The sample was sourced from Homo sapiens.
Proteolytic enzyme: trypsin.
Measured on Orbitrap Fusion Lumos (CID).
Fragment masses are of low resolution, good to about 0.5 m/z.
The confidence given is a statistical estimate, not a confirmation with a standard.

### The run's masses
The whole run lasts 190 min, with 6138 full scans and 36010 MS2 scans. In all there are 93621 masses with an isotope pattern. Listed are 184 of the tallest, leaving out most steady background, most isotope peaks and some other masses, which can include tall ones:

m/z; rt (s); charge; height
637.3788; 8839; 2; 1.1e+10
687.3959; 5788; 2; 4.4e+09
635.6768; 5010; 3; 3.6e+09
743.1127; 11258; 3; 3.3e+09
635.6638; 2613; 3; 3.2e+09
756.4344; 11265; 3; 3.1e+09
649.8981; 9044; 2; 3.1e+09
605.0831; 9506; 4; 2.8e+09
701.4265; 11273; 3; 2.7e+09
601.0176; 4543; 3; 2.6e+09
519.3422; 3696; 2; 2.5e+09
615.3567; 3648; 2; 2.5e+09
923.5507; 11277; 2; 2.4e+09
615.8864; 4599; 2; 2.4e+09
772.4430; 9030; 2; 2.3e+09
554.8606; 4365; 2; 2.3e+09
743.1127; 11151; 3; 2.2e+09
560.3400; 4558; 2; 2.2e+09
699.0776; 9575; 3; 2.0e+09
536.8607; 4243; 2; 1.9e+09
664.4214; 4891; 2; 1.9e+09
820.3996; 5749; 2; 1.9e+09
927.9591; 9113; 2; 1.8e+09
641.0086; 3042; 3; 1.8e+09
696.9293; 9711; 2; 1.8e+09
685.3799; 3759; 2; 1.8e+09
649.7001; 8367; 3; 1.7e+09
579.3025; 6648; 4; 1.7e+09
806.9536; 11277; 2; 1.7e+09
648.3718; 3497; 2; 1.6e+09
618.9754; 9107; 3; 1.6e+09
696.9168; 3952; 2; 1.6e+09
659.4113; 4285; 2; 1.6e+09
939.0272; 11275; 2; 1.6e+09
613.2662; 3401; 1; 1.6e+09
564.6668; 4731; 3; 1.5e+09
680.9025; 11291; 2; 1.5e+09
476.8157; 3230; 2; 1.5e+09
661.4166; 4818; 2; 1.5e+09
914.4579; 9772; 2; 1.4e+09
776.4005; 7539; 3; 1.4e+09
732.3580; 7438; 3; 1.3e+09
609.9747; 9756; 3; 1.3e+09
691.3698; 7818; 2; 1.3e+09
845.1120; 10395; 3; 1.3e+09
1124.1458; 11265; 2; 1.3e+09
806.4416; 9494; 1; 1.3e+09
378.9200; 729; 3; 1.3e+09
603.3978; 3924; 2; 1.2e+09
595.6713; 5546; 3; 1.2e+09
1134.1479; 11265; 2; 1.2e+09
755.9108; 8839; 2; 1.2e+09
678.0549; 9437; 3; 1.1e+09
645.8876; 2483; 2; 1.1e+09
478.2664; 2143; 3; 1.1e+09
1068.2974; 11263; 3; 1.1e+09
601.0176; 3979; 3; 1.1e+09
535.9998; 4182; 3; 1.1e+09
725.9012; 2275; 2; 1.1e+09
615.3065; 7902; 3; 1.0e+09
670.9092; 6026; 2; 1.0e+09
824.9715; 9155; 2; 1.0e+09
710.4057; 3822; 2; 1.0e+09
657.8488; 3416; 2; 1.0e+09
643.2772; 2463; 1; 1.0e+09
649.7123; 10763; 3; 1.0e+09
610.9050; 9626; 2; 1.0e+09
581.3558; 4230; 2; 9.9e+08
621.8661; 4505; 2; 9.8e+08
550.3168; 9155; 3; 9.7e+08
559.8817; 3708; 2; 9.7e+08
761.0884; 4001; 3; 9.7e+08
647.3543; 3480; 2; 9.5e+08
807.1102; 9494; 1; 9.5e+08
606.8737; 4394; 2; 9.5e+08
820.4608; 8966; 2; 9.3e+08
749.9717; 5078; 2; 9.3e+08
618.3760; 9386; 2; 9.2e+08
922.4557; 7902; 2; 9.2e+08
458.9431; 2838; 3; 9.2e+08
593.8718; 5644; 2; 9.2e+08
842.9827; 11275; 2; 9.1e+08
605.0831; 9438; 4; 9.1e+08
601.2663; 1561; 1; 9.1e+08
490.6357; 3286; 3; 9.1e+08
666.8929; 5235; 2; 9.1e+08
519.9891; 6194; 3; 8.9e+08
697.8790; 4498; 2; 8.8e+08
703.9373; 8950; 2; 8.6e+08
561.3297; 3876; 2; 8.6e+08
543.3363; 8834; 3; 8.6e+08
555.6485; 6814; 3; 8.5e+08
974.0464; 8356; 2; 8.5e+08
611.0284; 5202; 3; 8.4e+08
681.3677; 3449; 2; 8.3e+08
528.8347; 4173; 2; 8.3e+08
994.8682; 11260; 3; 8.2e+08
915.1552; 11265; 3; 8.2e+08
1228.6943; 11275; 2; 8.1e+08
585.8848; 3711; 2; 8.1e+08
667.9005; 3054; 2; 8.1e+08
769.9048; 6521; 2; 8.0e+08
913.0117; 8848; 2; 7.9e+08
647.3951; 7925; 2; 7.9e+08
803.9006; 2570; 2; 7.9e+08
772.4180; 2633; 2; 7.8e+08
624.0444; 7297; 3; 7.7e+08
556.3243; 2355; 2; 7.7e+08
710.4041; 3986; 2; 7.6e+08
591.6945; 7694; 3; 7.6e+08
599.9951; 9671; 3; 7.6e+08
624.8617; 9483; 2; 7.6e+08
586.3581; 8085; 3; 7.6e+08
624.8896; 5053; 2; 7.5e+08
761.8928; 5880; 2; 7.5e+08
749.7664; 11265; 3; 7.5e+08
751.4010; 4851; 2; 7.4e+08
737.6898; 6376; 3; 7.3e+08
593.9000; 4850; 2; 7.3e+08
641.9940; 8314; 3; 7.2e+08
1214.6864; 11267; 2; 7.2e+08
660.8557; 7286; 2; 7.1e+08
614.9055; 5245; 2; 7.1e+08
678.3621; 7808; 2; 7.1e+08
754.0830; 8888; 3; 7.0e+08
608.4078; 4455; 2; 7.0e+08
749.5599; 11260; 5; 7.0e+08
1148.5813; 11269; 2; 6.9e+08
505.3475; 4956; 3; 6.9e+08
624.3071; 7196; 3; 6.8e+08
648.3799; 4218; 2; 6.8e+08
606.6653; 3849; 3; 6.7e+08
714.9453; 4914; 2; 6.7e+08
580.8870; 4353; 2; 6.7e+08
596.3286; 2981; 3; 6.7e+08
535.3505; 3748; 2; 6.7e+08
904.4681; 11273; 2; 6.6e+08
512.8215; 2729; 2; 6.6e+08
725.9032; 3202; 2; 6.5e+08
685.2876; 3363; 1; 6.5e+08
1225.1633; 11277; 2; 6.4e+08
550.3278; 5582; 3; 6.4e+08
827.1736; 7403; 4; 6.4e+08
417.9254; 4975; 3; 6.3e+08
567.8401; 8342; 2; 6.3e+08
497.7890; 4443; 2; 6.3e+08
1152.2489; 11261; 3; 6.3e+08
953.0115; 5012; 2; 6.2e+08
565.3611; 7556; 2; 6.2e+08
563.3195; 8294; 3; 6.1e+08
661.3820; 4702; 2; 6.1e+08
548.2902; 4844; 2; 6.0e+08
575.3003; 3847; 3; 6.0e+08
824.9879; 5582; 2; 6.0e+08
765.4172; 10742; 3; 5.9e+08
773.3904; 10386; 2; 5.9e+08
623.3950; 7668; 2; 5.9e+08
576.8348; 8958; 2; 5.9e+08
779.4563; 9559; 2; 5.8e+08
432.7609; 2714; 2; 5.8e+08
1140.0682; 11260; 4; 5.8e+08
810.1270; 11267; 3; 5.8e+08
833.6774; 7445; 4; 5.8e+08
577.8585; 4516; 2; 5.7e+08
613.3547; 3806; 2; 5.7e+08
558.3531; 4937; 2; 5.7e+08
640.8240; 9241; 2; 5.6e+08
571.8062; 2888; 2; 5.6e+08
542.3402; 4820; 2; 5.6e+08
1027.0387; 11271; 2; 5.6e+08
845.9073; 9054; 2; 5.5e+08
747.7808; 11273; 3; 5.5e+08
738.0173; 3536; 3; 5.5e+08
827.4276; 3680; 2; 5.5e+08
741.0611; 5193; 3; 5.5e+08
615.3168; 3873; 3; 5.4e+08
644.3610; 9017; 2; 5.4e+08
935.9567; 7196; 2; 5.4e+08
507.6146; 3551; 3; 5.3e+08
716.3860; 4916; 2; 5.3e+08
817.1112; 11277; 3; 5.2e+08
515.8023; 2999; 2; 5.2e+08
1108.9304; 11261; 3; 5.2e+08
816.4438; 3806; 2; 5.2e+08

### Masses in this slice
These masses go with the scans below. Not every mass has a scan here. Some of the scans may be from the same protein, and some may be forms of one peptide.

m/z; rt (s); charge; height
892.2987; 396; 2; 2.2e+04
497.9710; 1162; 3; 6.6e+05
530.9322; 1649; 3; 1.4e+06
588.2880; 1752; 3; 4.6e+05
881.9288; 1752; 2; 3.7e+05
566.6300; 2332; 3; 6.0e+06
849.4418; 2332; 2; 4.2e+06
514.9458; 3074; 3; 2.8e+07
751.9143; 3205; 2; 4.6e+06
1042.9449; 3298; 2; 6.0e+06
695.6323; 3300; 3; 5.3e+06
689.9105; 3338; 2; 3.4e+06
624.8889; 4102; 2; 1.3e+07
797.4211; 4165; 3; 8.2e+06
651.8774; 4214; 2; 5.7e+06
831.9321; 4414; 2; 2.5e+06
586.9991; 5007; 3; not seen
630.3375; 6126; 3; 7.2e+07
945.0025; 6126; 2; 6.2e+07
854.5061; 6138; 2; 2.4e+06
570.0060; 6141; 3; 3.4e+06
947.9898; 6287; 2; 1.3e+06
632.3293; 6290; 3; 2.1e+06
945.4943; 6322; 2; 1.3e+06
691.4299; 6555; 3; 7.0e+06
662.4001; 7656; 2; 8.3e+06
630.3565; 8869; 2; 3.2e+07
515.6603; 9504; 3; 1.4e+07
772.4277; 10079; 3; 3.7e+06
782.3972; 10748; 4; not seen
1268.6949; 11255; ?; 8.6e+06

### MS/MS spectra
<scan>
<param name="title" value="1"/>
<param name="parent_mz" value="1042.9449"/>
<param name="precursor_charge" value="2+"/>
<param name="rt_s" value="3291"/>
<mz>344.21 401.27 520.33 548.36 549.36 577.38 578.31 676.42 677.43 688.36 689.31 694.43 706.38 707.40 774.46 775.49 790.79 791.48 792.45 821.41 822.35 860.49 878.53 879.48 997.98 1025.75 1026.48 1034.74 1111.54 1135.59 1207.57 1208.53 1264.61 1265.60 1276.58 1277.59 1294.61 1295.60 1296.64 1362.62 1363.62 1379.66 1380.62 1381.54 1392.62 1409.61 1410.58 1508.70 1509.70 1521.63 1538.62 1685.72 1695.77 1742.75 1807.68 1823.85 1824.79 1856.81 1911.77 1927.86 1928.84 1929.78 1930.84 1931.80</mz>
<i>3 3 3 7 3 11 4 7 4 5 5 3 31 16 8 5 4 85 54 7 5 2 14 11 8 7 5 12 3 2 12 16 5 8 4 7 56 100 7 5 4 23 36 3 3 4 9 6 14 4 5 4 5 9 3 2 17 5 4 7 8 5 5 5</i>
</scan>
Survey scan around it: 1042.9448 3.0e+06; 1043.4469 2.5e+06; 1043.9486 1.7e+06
Peptide call: (tmt)-NGFQDSPC(cam)EDEWESR
Confidence: high
Alternative assignments: none close
Source protein: WAS/WASL-interacting protein family member 1 (WIPF1, O43516)
Annotated peaks:
* 344.21 = b1
* 401.27 = b2
* 520.33 = a3
* 548.36 = b3
* 549.36 = b3 isotope
* 577.38 = y4
* 578.31 = y4 isotope
* 676.42 = b4
* 677.43 = b4 isotope
* 688.36 = y5-18
* 689.31 = y5-17
* 706.38 = y5
* 707.40 = y5 isotope
* 774.46 = b5-17
* 775.49 = b5-17 isotope
* 791.48 = b5
* 792.45 = b5 isotope
* 821.41 = y6
* 822.35 = y6 isotope
* 860.49 = b6-18
* 878.53 = b6
* 1034.74 = p-17^2
* 1135.59 = b8
* 1207.57 = y9
* 1264.61 = b9
* 1276.58 = y10-18
* 1277.59 = y10-17
* 1294.61 = y10
* 1362.62 = b10-17
* 1363.62 = b10-17 isotope
* 1379.66 = b10
* 1392.62 = y11-17
* 1409.61 = y11
* 1508.70 = b11
* 1823.85 = b13

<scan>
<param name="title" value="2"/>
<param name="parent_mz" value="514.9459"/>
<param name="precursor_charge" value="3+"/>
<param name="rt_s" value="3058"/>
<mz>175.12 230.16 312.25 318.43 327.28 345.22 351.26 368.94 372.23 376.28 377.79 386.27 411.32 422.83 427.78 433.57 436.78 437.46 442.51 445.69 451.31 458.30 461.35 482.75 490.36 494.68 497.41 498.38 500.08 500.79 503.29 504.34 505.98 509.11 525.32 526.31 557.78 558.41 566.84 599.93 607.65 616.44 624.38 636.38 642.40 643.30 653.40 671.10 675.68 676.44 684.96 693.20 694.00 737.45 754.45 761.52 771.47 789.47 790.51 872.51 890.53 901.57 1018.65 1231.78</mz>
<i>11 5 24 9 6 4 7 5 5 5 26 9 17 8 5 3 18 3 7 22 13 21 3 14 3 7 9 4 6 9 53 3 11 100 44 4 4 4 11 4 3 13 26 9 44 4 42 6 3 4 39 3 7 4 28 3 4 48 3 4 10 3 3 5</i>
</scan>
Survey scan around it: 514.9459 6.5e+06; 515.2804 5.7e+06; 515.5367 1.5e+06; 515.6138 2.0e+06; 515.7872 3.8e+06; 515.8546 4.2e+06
Peptide call: (tmt)-DLPSFTQNVHR
Confidence: high
Alternative assignments: none close
Source protein: Exportin-6 (XPO6, Q96QU8)
Annotated peaks:
* 175.12 = y1
* 312.25 = y2
* 327.28 = y5^2
* 345.22 = b1
* 377.79 = y6^2
* 386.27 = b5-18^2
* 411.32 = y3
* 436.78 = b6-18^2
* 445.69 = b6^2
* 451.31 = y7^2
* 458.30 = b2
* 500.79 = b7-18^2
* 509.11 = p-18^3
* 525.32 = y4
* 526.31 = y4 isotope
* 557.78 = b8-18^2
* 566.84 = b8^2
* 599.93 = y10^2
* 616.44 = b9^2
* 624.38 = b4-18
* 636.38 = y5-17
* 642.40 = b4
* 643.30 = b4 isotope
* 653.40 = y5
* 684.96 = b10^2
* 737.45 = y6-17
* 754.45 = y6
* 771.47 = b5-18
* 789.47 = b5
* 790.51 = b5 isotope
* 872.51 = b6-18
* 890.53 = b6
* 901.57 = y7
* 1018.65 = b7
* 1231.78 = b9

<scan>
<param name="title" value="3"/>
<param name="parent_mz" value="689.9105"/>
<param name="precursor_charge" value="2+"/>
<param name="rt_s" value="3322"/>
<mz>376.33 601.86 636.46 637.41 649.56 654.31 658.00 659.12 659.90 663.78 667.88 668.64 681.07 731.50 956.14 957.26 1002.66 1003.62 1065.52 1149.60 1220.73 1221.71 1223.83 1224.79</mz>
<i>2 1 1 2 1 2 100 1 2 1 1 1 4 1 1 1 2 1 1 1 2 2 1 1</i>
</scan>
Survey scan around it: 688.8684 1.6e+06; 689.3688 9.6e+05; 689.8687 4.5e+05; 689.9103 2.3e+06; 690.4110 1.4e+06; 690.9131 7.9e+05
Peptide call: (tmt)-M(ox)TGLNLQK(tmt)
Confidence: fairly high
Alternative assignments: none close
Source protein: Small ribosomal subunit protein mS22 (MRPS22, P82650)
Annotated peaks:
* 681.07 = p-18^2

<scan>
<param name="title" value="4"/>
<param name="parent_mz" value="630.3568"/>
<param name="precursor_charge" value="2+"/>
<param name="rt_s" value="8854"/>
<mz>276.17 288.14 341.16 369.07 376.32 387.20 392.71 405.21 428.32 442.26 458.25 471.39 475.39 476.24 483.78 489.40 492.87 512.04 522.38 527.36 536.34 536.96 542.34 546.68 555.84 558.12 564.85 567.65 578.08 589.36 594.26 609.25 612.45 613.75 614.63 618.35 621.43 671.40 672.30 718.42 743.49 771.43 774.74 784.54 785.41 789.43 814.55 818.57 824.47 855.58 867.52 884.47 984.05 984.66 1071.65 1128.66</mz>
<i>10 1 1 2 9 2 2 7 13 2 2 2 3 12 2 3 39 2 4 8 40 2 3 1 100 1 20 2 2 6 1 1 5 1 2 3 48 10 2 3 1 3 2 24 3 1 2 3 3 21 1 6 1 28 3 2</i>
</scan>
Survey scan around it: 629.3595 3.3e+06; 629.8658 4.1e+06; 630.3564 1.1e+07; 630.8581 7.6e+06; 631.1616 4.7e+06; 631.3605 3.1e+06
Peptide call: (tmt)-QLAEIAESGL
Confidence: high
Alternative assignments: none close
Source protein: Tyrosine-protein kinase ITK/TSK (ITK, Q08881)
Annotated peaks:
* 276.17 = y3
* 405.21 = y4
* 476.24 = y5
* 542.34 = b3
* 589.36 = y6
* 621.43 = p-18^2
* 671.40 = b4
* 672.30 = b4 isotope
* 718.42 = y7
* 771.43 = y8-18
* 784.54 = b5
* 785.41 = b5 isotope
* 855.58 = b6
* 884.47 = y9-18
* 984.66 = b7
* 1071.65 = b8
* 1128.66 = b9

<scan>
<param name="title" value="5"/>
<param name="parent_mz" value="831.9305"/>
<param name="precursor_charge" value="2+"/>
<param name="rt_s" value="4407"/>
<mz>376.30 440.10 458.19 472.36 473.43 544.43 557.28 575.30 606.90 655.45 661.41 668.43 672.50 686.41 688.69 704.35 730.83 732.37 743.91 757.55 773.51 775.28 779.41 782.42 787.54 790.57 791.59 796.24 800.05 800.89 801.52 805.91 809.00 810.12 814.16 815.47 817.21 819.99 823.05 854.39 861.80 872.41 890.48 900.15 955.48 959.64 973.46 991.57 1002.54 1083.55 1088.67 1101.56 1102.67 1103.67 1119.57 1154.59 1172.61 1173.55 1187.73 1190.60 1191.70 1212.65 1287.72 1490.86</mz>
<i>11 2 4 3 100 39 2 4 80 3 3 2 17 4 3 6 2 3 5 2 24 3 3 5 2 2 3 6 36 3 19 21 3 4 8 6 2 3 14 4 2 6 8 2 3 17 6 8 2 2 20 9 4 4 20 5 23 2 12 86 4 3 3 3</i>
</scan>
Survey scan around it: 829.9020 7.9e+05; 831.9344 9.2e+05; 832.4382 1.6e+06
Peptide call: DSSSVVEWTQAPK(tmt)
Confidence: high
Alternative assignments: none close
Source protein: TBC1 domain family member 15 (TBC1D15, Q8TC07)
Annotated peaks:
* 376.30 = y1
* 458.19 = b5-18
* 473.43 = y2
* 544.43 = y3
* 557.28 = b6-18
* 575.30 = b6
* 655.45 = y4-17
* 672.50 = y4
* 686.41 = b7-18
* 704.35 = b7
* 773.51 = y5
* 823.05 = p-18^2
* 872.41 = b8-18
* 890.48 = b8
* 959.64 = y6
* 973.46 = b9-18
* 991.57 = b9
* 1088.67 = y7
* 1101.56 = b10-18
* 1119.57 = b10
* 1172.61 = b11-18
* 1187.73 = y8
* 1190.60 = b11
* 1191.70 = b11 isotope
* 1287.72 = b12

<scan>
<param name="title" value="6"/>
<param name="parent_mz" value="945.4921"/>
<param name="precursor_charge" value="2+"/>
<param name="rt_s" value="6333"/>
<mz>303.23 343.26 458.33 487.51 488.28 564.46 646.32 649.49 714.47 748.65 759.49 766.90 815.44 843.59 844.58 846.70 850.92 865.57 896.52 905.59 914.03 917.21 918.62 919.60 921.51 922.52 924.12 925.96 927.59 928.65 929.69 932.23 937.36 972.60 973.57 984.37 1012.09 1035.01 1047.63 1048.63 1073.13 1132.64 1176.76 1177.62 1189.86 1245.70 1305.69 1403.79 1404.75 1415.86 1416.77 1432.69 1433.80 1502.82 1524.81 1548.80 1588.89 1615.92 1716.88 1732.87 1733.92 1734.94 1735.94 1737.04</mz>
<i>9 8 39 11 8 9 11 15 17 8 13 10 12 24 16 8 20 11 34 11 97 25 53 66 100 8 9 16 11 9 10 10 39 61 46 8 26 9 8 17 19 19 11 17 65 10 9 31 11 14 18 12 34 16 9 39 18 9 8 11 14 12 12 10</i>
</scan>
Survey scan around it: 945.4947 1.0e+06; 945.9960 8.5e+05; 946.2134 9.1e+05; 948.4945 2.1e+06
Peptide call: (tmt)-IN(deam)QQEEPGFEVITR
Confidence: medium
Alternative assignments: (tmt)-INQQ(deam)EEPGFEVITR (very low)
Source protein: TBC1 domain family member 15 (TBC1D15, Q8TC07)
Annotated peaks under the best match:
* 343.26 = b1
* 458.33 = b2
* 714.47 = b4
* 843.59 = b5
* 844.58 = b5 isotope
* 918.62 = y8
* 972.60 = b6
* 973.57 = b6 isotope
* 1047.63 = y9
* 1176.76 = y10
* 1245.70 = a9
* 1415.86 = y12-17
* 1432.69 = y12

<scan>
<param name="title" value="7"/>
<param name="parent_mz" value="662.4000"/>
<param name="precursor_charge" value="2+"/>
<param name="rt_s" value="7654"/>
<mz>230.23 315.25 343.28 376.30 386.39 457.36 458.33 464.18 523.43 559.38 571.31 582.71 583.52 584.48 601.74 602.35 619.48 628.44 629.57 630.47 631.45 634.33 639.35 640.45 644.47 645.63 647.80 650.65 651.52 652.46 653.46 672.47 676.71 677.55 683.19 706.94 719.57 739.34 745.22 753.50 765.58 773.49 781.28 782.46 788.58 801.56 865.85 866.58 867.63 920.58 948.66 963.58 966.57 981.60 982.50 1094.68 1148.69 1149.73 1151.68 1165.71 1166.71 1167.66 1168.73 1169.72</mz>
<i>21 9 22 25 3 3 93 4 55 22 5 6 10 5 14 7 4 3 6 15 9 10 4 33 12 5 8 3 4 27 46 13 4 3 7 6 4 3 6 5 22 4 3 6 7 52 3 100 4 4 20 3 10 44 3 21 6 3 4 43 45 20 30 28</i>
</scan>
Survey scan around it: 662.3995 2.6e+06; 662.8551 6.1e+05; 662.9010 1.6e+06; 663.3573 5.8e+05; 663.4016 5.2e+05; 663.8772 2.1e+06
Peptide call: (tmt)-LDTLEFK(tmt)
Confidence: high
Alternative assignments: none close
Source protein: Lysine-specific demethylase RSBN1L (RSBN1L, Q6PCB5)
Annotated peaks:
* 315.25 = a1
* 343.28 = b1
* 376.30 = y1
* 458.33 = b2
* 523.43 = y2
* 559.38 = b3
* 634.33 = y3-18
* 644.47 = a4
* 652.46 = y3
* 653.46 = p-18^2
* 672.47 = b4
* 765.58 = y4
* 773.49 = a5
* 801.56 = b5
* 866.58 = y5
* 867.63 = y5 isotope
* 920.58 = a6
* 948.66 = b6
* 963.58 = y6-18
* 981.60 = y6
* 982.50 = y6 isotope

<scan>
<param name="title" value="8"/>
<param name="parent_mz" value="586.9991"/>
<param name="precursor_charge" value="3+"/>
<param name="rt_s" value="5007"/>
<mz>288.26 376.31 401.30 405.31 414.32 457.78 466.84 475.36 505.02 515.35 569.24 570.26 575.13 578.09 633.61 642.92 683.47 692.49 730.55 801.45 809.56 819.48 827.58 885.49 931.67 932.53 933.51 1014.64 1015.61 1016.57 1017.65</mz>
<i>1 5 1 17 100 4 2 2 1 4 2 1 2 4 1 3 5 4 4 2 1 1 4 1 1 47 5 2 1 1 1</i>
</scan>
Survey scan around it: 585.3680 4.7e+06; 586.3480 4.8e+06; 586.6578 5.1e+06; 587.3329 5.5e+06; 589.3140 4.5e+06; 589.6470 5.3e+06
Peptide call: (tmt)-LC(cam)NDSLPPGTVK(tmt)
Confidence: high
Alternative assignments: none close
Source protein: Exportin-6 (XPO6, Q96QU8)
Annotated peaks:
* 376.31 = y1
* 405.31 = y6-18^2
* 414.32 = y6^2
* 457.78 = b6-18^2
* 466.84 = b6^2
* 515.35 = b7^2
* 642.92 = b10^2
* 683.47 = b11-18^2
* 692.49 = b11^2
* 730.55 = y5
* 801.45 = b5-18
* 819.48 = b5
* 827.58 = y6
* 932.53 = b6
* 933.51 = b6 isotope

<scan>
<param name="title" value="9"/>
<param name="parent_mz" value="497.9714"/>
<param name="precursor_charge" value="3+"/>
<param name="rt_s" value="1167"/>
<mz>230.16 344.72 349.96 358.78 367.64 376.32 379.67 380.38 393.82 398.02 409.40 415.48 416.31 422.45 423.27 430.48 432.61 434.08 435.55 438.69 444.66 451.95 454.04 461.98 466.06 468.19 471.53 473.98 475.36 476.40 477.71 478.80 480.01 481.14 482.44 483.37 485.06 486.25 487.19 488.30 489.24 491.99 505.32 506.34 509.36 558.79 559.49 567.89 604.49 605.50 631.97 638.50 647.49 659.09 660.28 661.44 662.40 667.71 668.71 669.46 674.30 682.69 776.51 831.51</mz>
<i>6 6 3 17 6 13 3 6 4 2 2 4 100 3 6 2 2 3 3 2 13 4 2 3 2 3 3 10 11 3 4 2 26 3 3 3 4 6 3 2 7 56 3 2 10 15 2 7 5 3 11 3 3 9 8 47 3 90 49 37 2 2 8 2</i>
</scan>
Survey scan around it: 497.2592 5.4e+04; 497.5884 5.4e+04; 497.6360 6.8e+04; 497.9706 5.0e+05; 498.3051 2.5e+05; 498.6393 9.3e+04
Peptide call: (tmt)-K(tmt)EN(deam)GEVK(tmt)
Confidence: high
Alternative assignments: none close
Source protein: Lysine-specific demethylase RSBN1L (RSBN1L, Q6PCB5) (or a close relative)
Annotated peaks:
* 358.78 = b2^2
* 376.32 = y1
* 416.31 = b3^2
* 444.66 = b4^2 or y6-18^2
* 475.36 = y2
* 476.40 = y2 isotope
* 491.99 = p-18^3
* 509.36 = b5^2
* 558.79 = b6^2
* 604.49 = y3
* 605.50 = y3 isotope
* 661.44 = y4
* 662.40 = y4 isotope
* 776.51 = y5
* 831.51 = b3

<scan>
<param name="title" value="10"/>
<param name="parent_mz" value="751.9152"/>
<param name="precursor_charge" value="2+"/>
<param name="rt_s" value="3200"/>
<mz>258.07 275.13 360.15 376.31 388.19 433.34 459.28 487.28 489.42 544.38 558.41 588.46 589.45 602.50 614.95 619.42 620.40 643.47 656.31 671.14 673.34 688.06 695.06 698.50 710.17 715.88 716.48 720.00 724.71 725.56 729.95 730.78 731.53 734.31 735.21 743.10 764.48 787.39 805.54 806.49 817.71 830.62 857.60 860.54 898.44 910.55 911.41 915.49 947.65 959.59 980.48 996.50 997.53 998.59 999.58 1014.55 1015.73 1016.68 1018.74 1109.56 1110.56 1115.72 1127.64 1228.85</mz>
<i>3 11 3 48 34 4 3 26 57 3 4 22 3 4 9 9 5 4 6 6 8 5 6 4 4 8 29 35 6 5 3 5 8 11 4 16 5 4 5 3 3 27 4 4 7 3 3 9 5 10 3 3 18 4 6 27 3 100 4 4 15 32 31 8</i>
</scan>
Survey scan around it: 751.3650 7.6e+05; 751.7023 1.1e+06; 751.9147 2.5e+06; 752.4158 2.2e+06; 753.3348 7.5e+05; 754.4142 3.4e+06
Peptide call: NC(cam)LVGENQVIK(tmt)
Confidence: high
Alternative assignments: none close
Source protein: Tyrosine-protein kinase ITK/TSK (ITK, Q08881)
Annotated peaks:
* 258.07 = b2-17
* 275.13 = b2
* 360.15 = a3
* 376.31 = y1
* 388.19 = b3
* 459.28 = a4
* 487.28 = b4
* 489.42 = y2
* 544.38 = b5
* 558.41 = y8^2
* 588.46 = y3
* 589.45 = y3 isotope
* 614.95 = y9^2
* 656.31 = b6-17
* 673.34 = b6
* 695.06 = y10^2
* 698.50 = y4-18
* 716.48 = y4
* 743.10 = p-18^2
* 787.39 = b7
* 830.62 = y5
* 898.44 = b8-17
* 915.49 = b8
* 959.59 = y6
* 996.50 = b9-18
* 997.53 = b9-17
* 999.58 = y7-17
* 1014.55 = b9
* 1015.73 = b9 isotope
* 1016.68 = y7
* 1109.56 = b10-18
* 1110.56 = b10-17
* 1115.72 = y8
* 1127.64 = b10
* 1228.85 = y9

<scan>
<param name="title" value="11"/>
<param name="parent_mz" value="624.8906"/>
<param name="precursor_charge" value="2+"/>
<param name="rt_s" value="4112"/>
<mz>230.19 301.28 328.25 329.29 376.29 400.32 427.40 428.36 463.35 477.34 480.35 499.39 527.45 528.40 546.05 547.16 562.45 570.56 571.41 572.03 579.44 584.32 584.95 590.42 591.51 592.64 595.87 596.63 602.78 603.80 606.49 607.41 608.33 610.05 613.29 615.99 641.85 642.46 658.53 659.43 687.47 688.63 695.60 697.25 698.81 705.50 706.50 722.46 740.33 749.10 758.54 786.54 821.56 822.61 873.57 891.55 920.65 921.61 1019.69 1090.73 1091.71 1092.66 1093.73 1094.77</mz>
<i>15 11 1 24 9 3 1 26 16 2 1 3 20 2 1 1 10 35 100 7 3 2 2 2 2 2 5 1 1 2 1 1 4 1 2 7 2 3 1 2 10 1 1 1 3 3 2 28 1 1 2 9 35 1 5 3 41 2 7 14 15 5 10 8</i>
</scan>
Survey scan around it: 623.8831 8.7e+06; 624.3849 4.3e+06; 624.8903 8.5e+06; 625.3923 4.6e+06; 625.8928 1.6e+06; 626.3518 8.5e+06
Peptide call: (tmt)-VVVC(cam)VSK(tmt)
Confidence: high
Alternative assignments: none close
Source protein: DNA topoisomerase 2-binding protein 1 (TOPBP1, Q92547)
Annotated peaks:
* 301.28 = a1
* 329.29 = b1
* 376.29 = y1
* 400.32 = a2
* 428.36 = b2
* 463.35 = y2
* 499.39 = a3
* 527.45 = b3
* 528.40 = b3 isotope
* 562.45 = y3
* 615.99 = p-18^2
* 659.43 = a4
* 687.47 = b4
* 688.63 = b4 isotope
* 705.50 = y4-17
* 706.50 = y4-17 isotope
* 722.46 = y4
* 786.54 = b5
* 821.56 = y5
* 822.61 = y5 isotope
* 873.57 = b6
* 920.65 = y6
* 921.61 = y6 isotope

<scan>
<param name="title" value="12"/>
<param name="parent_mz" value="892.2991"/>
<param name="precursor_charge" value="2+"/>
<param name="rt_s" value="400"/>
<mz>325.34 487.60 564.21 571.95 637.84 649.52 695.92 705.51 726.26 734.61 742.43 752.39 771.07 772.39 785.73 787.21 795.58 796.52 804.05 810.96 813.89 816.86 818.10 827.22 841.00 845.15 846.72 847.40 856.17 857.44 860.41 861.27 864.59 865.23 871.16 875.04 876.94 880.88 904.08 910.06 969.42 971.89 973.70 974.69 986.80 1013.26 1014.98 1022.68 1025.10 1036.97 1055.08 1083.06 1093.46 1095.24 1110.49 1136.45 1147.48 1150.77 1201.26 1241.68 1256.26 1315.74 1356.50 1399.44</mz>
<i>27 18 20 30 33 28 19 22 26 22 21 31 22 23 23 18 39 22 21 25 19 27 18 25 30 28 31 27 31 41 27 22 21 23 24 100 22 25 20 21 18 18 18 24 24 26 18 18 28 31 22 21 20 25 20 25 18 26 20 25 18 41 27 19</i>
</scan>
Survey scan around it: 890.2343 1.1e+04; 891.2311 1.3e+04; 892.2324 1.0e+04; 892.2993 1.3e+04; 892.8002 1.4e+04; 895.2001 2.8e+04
Peptide call: unknown

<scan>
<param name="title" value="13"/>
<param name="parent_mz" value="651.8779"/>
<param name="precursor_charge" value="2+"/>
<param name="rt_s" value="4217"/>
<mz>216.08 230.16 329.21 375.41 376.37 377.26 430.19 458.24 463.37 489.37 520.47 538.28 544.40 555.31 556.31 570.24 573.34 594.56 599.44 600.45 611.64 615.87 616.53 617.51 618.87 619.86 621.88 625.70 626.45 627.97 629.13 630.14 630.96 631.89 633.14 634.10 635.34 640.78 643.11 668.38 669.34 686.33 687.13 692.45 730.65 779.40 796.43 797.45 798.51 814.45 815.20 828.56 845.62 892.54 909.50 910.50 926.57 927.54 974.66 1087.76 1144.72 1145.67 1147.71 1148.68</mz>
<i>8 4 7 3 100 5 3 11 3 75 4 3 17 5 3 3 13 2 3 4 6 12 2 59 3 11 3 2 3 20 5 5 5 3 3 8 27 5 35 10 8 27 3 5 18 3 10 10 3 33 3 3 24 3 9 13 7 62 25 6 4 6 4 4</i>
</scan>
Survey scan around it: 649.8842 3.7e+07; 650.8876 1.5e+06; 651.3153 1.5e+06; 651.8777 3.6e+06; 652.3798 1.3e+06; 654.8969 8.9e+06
Peptide call: TNIEDLQIK(tmt)
Confidence: high
Alternative assignments: none close
Source protein: Lysine-specific demethylase RSBN1L (RSBN1L, Q6PCB5)
Annotated peaks:
* 216.08 = b2
* 329.21 = b3
* 376.37 = y1
* 377.26 = y1 isotope
* 458.24 = b4
* 489.37 = y2
* 544.40 = y7^2
* 555.31 = b5-18
* 573.34 = b5
* 599.44 = y3-18
* 600.45 = y3-17
* 617.51 = y3
* 643.11 = p-18^2
* 668.38 = b6-18
* 686.33 = b6
* 687.13 = b6 isotope
* 730.65 = y4
* 796.43 = b7-18
* 797.45 = b7-17
* 798.51 = b7-17 isotope
* 814.45 = b7
* 828.56 = y5-17
* 845.62 = y5
* 909.50 = b8-18
* 910.50 = b8-17
* 927.54 = b8
* 974.66 = y6
* 1087.76 = y7

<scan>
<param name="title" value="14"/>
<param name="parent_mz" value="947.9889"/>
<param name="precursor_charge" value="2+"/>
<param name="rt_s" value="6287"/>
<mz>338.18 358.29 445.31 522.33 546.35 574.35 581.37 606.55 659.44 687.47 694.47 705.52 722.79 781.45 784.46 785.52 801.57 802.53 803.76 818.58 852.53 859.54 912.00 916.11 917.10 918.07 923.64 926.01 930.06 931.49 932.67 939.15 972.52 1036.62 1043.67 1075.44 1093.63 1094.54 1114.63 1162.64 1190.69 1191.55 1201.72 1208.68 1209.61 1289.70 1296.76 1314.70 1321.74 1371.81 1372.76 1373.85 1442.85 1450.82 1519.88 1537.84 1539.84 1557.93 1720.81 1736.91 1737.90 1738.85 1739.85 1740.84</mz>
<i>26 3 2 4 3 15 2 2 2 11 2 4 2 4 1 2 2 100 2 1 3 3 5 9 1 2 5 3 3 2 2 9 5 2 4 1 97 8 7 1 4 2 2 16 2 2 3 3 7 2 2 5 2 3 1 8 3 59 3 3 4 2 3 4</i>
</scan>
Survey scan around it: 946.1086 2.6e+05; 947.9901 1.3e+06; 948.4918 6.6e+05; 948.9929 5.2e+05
Peptide call: (tmt)-QSELN(deam)GIAASLGADYR
Confidence: high
Alternative assignments: none close
Source protein: DNA topoisomerase 2-binding protein 1 (TOPBP1, Q92547)
Annotated peaks:
* 338.18 = y2
* 358.29 = b1
* 445.31 = b2
* 546.35 = a3
* 574.35 = b3
* 581.37 = y5
* 659.44 = a4
* 687.47 = b4
* 694.47 = y6
* 781.45 = y7
* 784.46 = b5-18
* 785.52 = b5-17
* 802.53 = b5
* 852.53 = y8
* 859.54 = b6
* 923.64 = y9
* 939.15 = p-18^2
* 972.52 = b7
* 1036.62 = y10
* 1043.67 = b8
* 1093.63 = y11
* 1094.54 = y11 isotope
* 1114.63 = b9
* 1190.69 = y12-18
* 1201.72 = b10
* 1208.68 = y12
* 1209.61 = y12 isotope
* 1296.76 = b11-18
* 1314.70 = b11
* 1321.74 = y13
* 1371.81 = b12
* 1372.76 = b12 isotope
* 1442.85 = b13
* 1450.82 = y14
* 1537.84 = y15
* 1539.84 = b14-18
* 1557.93 = b14
* 1720.81 = b15

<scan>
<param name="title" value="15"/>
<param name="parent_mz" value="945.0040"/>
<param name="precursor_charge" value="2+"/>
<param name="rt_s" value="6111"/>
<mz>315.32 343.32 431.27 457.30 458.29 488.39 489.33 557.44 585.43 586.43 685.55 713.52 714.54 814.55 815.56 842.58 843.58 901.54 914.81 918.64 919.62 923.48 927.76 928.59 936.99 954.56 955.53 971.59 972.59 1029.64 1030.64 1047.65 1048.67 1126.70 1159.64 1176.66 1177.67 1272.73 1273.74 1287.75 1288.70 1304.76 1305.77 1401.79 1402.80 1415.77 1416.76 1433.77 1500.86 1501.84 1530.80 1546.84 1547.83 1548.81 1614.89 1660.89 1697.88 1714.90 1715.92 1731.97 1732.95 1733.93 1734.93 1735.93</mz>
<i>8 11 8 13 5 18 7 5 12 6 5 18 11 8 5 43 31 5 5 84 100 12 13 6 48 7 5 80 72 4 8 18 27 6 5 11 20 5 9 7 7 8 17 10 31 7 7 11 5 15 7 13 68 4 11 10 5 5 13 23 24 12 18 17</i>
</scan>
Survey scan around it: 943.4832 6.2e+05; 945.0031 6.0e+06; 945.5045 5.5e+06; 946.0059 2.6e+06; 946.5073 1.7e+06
Peptide call: (tmt)-INQQEEPGFEVITR
Confidence: high
Alternative assignments: none close
Source protein: TBC1 domain family member 15 (TBC1D15, Q8TC07)
Annotated peaks:
* 315.32 = a1
* 343.32 = b1
* 457.30 = b2
* 458.29 = b2 isotope
* 488.39 = y4
* 489.33 = y4 isotope
* 557.44 = a3
* 585.43 = b3
* 685.55 = a4
* 713.52 = b4
* 714.54 = b4 isotope
* 814.55 = a5
* 842.58 = b5
* 901.54 = y8-17
* 918.64 = y8
* 954.56 = b6-17
* 955.53 = b6-17 isotope
* 971.59 = b6
* 1029.64 = y9-18
* 1030.64 = y9-17
* 1047.65 = y9
* 1159.64 = y10-17
* 1176.66 = y10
* 1272.73 = b9
* 1287.75 = y11-17
* 1304.76 = y11
* 1401.79 = b10
* 1415.77 = y12-17
* 1416.76 = y12-17 isotope
* 1500.86 = b11
* 1546.84 = y13
* 1697.88 = b13-17
* 1714.90 = b13

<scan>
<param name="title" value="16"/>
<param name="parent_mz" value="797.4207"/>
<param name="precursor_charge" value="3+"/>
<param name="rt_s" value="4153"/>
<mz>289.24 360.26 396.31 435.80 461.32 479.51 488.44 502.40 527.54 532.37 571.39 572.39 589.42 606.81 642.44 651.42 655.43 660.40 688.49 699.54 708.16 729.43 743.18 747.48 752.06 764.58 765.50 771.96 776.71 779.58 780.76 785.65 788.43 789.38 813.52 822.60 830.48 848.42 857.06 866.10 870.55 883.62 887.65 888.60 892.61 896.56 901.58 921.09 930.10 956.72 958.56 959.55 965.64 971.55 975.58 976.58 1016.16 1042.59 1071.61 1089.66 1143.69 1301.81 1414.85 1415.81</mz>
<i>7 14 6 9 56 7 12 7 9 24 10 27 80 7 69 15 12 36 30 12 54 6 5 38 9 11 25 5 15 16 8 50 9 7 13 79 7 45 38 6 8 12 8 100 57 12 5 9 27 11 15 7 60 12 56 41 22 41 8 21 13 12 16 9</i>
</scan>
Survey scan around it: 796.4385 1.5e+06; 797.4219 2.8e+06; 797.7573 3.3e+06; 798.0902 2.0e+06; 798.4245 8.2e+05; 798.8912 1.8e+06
Peptide call: (tmt)-NSASVTVSPASAIQTSAGATANR
Confidence: high
Alternative assignments: none close
Source protein: BTB/POZ domain-containing protein KCTD18 (KCTD18, Q6PI47)
Annotated peaks:
* 289.24 = y2
* 360.26 = y3
* 461.32 = y4
* 502.40 = b3
* 532.37 = y5
* 571.39 = b4-18 or y6-18
* 589.42 = y6 or b4
* 642.44 = b12-18^2 or y7-18
* 660.40 = y7
* 688.49 = b5
* 708.16 = b13^2
* 729.43 = y8-18
* 743.18 = y16-18^2
* 747.48 = y8
* 752.06 = y16^2
* 771.96 = b14^2
* 813.52 = b15-18^2
* 822.60 = b15^2
* 830.48 = y9-18
* 848.42 = y9
* 857.06 = b16-18^2
* 866.10 = b16^2
* 870.55 = b7-18
* 888.60 = b7
* 892.61 = b17-18^2 or y19-18^2
* 921.09 = b18-18^2
* 930.10 = b18^2
* 956.72 = b19-18^2
* 958.56 = b8-17 or y10-18
* 965.64 = b19^2
* 971.55 = y21-18^2
* 975.58 = b8
* 976.58 = y10
* 1016.16 = b20^2
* 1042.59 = b21-18^2
* 1071.61 = y11-18
* 1089.66 = y11
* 1143.69 = b10
* 1301.81 = b12
* 1414.85 = b13

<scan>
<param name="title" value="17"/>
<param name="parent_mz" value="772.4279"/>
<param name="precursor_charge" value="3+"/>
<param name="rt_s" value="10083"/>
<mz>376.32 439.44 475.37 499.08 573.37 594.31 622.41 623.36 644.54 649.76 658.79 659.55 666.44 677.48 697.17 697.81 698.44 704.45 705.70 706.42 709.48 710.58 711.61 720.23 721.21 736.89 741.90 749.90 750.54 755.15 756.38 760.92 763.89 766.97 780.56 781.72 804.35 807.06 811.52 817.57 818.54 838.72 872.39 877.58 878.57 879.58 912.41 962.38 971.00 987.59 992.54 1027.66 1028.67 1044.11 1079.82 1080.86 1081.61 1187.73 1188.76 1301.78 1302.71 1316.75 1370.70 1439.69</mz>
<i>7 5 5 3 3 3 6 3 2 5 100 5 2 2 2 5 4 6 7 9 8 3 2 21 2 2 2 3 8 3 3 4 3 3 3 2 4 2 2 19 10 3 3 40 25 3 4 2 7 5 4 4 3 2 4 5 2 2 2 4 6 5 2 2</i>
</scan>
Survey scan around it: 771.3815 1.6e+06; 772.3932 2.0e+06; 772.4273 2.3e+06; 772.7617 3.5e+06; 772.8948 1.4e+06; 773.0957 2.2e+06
Peptide call: (tmt)-LTEMIPLC(cam)NHPASFVK(tmt)
Confidence: high
Alternative assignments: none close
Source protein: FAST kinase domain-containing protein 1, mitochondrial (FASTKD1, Q53R41)
Annotated peaks:
* 376.32 = y1
* 475.37 = y2
* 573.37 = b3
* 622.41 = y3
* 623.36 = y3 isotope
* 658.79 = y15^3
* 704.45 = b4
* 709.48 = y4
* 710.58 = y4 isotope
* 720.23 = b10^2
* 749.90 = y11^2
* 780.56 = y5
* 817.57 = b5
* 818.54 = b5 isotope
* 877.58 = y6
* 878.57 = y6 isotope
* 1027.66 = b7
* 1187.73 = b8
* 1188.76 = b8 isotope
* 1301.78 = b9

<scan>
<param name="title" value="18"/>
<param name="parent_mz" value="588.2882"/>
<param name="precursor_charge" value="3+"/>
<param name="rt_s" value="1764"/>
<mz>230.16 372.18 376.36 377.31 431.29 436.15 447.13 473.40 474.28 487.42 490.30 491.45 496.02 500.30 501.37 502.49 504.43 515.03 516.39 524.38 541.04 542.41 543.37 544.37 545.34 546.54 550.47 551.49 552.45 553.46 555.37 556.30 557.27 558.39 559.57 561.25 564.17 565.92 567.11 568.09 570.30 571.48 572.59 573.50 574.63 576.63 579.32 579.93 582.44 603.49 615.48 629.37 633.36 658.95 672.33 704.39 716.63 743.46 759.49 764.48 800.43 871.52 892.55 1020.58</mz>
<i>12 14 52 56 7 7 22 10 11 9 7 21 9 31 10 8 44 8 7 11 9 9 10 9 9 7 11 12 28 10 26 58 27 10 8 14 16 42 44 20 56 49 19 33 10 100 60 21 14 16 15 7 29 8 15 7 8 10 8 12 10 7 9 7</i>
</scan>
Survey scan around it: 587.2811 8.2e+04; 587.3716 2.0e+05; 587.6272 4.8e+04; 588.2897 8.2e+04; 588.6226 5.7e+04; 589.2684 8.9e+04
Peptide call: (tmt)-EQQQQQMWNSAR
Confidence: fairly high
Alternative assignments: none close
Source protein: ELL-associated factor 2 (EAF2, Q96CJ1)
Annotated peaks:
* 447.13 = y4 or y7^2
* 487.42 = b2
* 491.45 = b6-18^2
* 500.30 = b6^2
* 565.92 = b7^2
* 582.44 = p-18^3
* 615.48 = b3 or y5-18
* 633.36 = y5
* 658.95 = b8^2
* 743.46 = b4
* 759.49 = b10^2
* 764.48 = y6
* 871.52 = b5
* 892.55 = y7
* 1020.58 = y8

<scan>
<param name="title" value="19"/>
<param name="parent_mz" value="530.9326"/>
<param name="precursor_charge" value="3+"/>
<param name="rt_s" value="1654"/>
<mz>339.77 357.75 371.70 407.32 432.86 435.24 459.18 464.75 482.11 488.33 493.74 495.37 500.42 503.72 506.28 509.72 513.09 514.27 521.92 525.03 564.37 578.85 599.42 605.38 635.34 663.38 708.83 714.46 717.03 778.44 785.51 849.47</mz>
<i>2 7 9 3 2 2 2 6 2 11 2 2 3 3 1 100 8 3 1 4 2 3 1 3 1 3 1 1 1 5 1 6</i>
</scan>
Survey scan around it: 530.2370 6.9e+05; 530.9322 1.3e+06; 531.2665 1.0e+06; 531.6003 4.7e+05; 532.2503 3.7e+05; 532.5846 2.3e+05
Peptide call: (tmt)-EM(ox)VHADVELM(ox)R
Confidence: high
Alternative assignments: none close
Source protein: GDP-mannose 4,6 dehydratase (GMDS, O60547)
Annotated peaks:
* 371.70 = b4^2
* 407.32 = b5^2
* 464.75 = b6^2
* 488.33 = b2-18
* 564.37 = y4
* 578.85 = b8^2
* 605.38 = b3
* 663.38 = y5
* 778.44 = y6
* 849.47 = y7

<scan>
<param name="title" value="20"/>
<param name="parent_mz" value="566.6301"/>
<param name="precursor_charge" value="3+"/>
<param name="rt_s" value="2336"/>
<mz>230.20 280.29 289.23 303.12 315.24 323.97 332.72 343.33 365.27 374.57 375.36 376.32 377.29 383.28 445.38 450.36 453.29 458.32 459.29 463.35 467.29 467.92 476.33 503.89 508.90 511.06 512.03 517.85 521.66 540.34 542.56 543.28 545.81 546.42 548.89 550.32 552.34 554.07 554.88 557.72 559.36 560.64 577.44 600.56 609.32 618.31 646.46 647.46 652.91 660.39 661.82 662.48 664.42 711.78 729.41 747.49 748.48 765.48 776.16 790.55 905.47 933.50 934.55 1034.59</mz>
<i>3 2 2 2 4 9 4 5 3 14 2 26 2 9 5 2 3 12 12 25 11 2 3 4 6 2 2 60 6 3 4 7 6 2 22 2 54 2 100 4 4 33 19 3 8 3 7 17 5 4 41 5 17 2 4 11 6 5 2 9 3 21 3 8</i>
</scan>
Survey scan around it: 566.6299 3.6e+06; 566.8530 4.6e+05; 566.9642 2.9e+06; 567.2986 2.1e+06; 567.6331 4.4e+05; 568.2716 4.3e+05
Peptide call: (tmt)-ATEESWTSNSK(tmt)
Confidence: high
Alternative assignments: none close
Source protein: DNA-directed primase/polymerase protein (PRIMPOL, Q96LW4)
Annotated peaks:
* 289.23 = y3^2
* 332.72 = y4^2
* 365.27 = b5-18^2
* 374.57 = b5^2 or y5-18^2
* 376.32 = y1
* 377.29 = y1 isotope
* 383.28 = y5^2
* 445.38 = y2-18
* 458.32 = b6-18^2
* 463.35 = y2
* 467.29 = b6^2 or y6-18^2
* 476.33 = y6^2
* 508.90 = b7-18^2
* 517.85 = b7^2
* 552.34 = b8-18^2
* 559.36 = y3-18
* 560.64 = p-18^3
* 577.44 = y3
* 609.32 = b9-18^2
* 618.31 = b9^2
* 646.46 = y4-18
* 647.46 = y4-17
* 652.91 = b10-18^2
* 660.39 = b4
* 661.82 = b10^2
* 664.42 = y4
* 729.41 = b5-18
* 747.49 = b5 or y5-18
* 765.48 = y5
* 933.50 = b6
* 1034.59 = b7

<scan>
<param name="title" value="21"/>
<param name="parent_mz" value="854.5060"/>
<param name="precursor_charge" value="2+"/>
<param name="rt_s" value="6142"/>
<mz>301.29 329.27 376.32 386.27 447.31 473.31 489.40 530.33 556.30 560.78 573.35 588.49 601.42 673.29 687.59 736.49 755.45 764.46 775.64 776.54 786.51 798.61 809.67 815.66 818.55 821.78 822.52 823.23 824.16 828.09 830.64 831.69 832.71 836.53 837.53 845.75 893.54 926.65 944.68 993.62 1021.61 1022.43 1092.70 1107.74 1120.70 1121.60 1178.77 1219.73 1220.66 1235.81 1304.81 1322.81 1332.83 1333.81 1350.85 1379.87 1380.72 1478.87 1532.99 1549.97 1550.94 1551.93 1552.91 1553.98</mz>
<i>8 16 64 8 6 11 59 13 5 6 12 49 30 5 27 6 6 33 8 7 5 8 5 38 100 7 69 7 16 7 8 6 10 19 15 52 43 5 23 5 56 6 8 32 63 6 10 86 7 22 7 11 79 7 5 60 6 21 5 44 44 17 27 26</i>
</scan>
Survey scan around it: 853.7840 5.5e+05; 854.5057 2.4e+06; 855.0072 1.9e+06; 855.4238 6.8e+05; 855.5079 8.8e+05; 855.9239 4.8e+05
Peptide call: (tmt)-VGSGAYEQVVIK(tmt)
Confidence: high
Alternative assignments: none close
Source protein: EEIG family member 2 (EEIG2, Q5T8I3)
Annotated peaks:
* 301.29 = a1
* 329.27 = b1
* 376.32 = y1
* 386.27 = b2
* 473.31 = b3
* 489.40 = y2
* 530.33 = b4
* 573.35 = a5
* 588.49 = y3
* 601.42 = b5
* 687.59 = y4
* 736.49 = a6
* 764.46 = b6
* 798.61 = y5-17
* 815.66 = y5
* 845.75 = p-18^2
* 893.54 = b7
* 926.65 = y6-18
* 944.68 = y6
* 993.62 = a8
* 1021.61 = b8
* 1022.43 = b8 isotope
* 1092.70 = a9
* 1107.74 = y7
* 1120.70 = b9
* 1121.60 = b9 isotope
* 1178.77 = y8
* 1219.73 = b10
* 1220.66 = b10 isotope
* 1235.81 = y9
* 1322.81 = y10
* 1332.83 = b11
* 1333.81 = b11 isotope
* 1379.87 = y11
* 1380.72 = y11 isotope

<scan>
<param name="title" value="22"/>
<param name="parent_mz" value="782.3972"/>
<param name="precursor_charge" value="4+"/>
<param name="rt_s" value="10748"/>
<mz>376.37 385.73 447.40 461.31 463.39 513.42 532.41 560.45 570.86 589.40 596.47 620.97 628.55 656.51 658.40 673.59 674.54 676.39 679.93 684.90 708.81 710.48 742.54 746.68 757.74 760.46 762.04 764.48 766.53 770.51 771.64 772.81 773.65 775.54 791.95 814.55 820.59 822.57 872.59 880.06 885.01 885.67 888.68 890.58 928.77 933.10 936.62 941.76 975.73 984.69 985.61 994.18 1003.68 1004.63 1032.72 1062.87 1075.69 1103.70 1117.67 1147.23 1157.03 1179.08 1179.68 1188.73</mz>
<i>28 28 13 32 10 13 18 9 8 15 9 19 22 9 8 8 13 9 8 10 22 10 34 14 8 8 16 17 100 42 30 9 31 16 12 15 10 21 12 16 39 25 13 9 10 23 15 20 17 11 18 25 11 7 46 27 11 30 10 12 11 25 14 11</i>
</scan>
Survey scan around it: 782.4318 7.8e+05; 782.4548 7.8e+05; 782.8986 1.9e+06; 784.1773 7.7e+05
Peptide call: (tmt)-AELLM(ox)SLHDLDVGEIC(cam)TVDPC(cam)HK(tmt)
Confidence: high
Alternative assignments: none close
Source protein: Negative elongation factor B (NELFB, Q8WX92)
Annotated peaks:
* 376.37 = y1
* 513.42 = y2
* 570.86 = b8^2
* 628.55 = b9^2 or a4
* 656.51 = b4
* 673.59 = y3
* 742.54 = b11^2
* 770.51 = y4
* 791.95 = b12^2
* 820.59 = b13^2
* 822.57 = y12^2
* 872.59 = b6-18
* 880.06 = y13^2
* 885.01 = b14^2
* 890.58 = b6
* 936.62 = y14^2
* 941.76 = b15^2
* 984.69 = y6
* 994.18 = y15^2
* 1003.68 = b7
* 1004.63 = b7 isotope
* 1062.87 = y16^2
* 1179.08 = b19^2

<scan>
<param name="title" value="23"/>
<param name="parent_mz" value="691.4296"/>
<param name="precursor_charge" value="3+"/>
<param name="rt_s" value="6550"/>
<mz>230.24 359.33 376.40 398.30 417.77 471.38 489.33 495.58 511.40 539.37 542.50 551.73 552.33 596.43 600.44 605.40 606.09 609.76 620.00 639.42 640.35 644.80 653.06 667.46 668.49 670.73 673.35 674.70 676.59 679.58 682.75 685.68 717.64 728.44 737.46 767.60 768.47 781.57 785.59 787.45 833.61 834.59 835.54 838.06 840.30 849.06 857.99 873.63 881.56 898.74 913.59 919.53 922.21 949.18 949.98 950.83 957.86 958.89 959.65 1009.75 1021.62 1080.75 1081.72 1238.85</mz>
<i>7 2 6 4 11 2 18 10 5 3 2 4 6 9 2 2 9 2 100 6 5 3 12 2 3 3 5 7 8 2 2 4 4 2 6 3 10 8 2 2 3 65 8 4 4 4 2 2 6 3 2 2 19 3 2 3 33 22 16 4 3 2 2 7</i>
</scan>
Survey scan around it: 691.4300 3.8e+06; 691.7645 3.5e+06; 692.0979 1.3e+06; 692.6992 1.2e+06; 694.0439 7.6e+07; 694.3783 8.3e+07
Peptide call: (tmt)-PAIQELK(tmt)PPTYK(tmt)
Confidence: high
Alternative assignments: none close
Source protein: Small ribosomal subunit protein mS22 (MRPS22, P82650)
Annotated peaks:
* 376.40 = y1
* 398.30 = b2
* 417.77 = y5^2
* 511.40 = b3
* 539.37 = y2
* 596.43 = y6^2
* 620.00 = b7^2
* 639.42 = b4
* 653.06 = y7^2
* 668.49 = b8^2
* 737.46 = y4
* 767.60 = b10^2
* 768.47 = b5
* 781.57 = y9^2
* 834.59 = y5
* 835.54 = y5 isotope
* 838.06 = y10^2
* 849.06 = b11^2
* 873.63 = y11^2
* 881.56 = b6
* 1238.85 = b7

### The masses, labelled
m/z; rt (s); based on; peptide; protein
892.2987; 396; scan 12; unassigned; -
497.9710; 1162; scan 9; (tmt)-K(tmt)EN(deam)GEVK(tmt); RSBN1L (or a close relative)
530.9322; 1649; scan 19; (tmt)-EM(ox)VHADVELM(ox)R; GMDS
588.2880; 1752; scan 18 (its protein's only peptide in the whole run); (tmt)-EQQQQQMWNSAR; EAF2 (rests on one peptide)
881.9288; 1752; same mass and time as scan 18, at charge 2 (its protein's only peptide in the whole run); (tmt)-EQQQQQMWNSAR; EAF2 (rests on one peptide)
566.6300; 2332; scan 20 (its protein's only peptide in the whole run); (tmt)-ATEESWTSNSK(tmt); PRIMPOL (rests on one peptide)
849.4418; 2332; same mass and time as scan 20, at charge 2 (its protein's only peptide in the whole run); (tmt)-ATEESWTSNSK(tmt); PRIMPOL (rests on one peptide)
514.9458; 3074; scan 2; (tmt)-DLPSFTQNVHR; XPO6
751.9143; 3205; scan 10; NC(cam)LVGENQVIK(tmt); ITK
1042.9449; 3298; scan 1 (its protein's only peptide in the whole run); (tmt)-NGFQDSPC(cam)EDEWESR; WIPF1 (rests on one peptide)
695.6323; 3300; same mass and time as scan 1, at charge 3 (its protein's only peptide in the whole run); (tmt)-NGFQDSPC(cam)EDEWESR; WIPF1 (rests on one peptide)
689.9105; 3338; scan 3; (tmt)-M(ox)TGLNLQK(tmt); MRPS22
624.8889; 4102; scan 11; (tmt)-VVVC(cam)VSK(tmt); TOPBP1
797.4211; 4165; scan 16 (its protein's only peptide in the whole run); (tmt)-NSASVTVSPASAIQTSAGATANR; KCTD18 (rests on one peptide)
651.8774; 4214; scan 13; TNIEDLQIK(tmt); RSBN1L
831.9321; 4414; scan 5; DSSSVVEWTQAPK(tmt); TBC1D15
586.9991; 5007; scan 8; (tmt)-LC(cam)NDSLPPGTVK(tmt); XPO6
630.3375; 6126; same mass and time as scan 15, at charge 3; (tmt)-INQQEEPGFEVITR; TBC1D15
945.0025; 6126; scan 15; (tmt)-INQQEEPGFEVITR; TBC1D15
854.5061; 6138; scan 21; (tmt)-VGSGAYEQVVIK(tmt); EEIG2
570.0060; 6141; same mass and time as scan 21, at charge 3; (tmt)-VGSGAYEQVVIK(tmt); EEIG2
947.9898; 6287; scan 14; (tmt)-QSELN(deam)GIAASLGADYR; TOPBP1
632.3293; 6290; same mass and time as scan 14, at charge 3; (tmt)-QSELN(deam)GIAASLGADYR; TOPBP1
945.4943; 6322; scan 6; (tmt)-IN(deam)QQEEPGFEVITR (site uncertain); TBC1D15
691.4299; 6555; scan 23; (tmt)-PAIQELK(tmt)PPTYK(tmt); MRPS22
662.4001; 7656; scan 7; (tmt)-LDTLEFK(tmt); RSBN1L
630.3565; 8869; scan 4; (tmt)-QLAEIAESGL; ITK
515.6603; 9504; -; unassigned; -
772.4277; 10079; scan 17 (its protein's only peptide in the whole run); (tmt)-LTEMIPLC(cam)NHPASFVK(tmt); FASTKD1 (rests on one peptide)
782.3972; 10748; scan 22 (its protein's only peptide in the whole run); (tmt)-AELLM(ox)SLHDLDVGEIC(cam)TVDPC(cam)HK(tmt); NELFB (rests on one peptide)
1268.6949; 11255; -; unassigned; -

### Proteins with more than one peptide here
- Scans 2 and 8: 2 peptides of Exportin-6 (XPO6, Q96QU8). These scans cover residues 1093-1103 and 1113-1124 of its 1125 residues.
- Scans 3 and 23: 2 peptides of Small ribosomal subunit protein mS22 (MRPS22, P82650). These scans cover residues 82-89 and 93-104 of its 360 residues.
- Scans 4 and 10: 2 peptides of Tyrosine-protein kinase ITK/TSK (ITK, Q08881). These scans cover residues 487-497 and 611-620 of its 620 residues.
- Scans 5, 6 and 15: 2 peptides of TBC1 domain family member 15 (TBC1D15, Q8TC07). These scans cover residues 69-81 and 289-302 of its 691 residues.
- Scans 7, 9 and 13: 3 peptides of Lysine-specific demethylase RSBN1L (RSBN1L, Q6PCB5). These scans cover residues 224-230, 242-250 and 340-346 of its 846 residues. 1 of the peptides could also come from a close relative.
- Scans 11 and 14: 2 peptides of DNA topoisomerase 2-binding protein 1 (TOPBP1, Q92547). These scans cover residues 908-914 and 920-935 of its 1522 residues.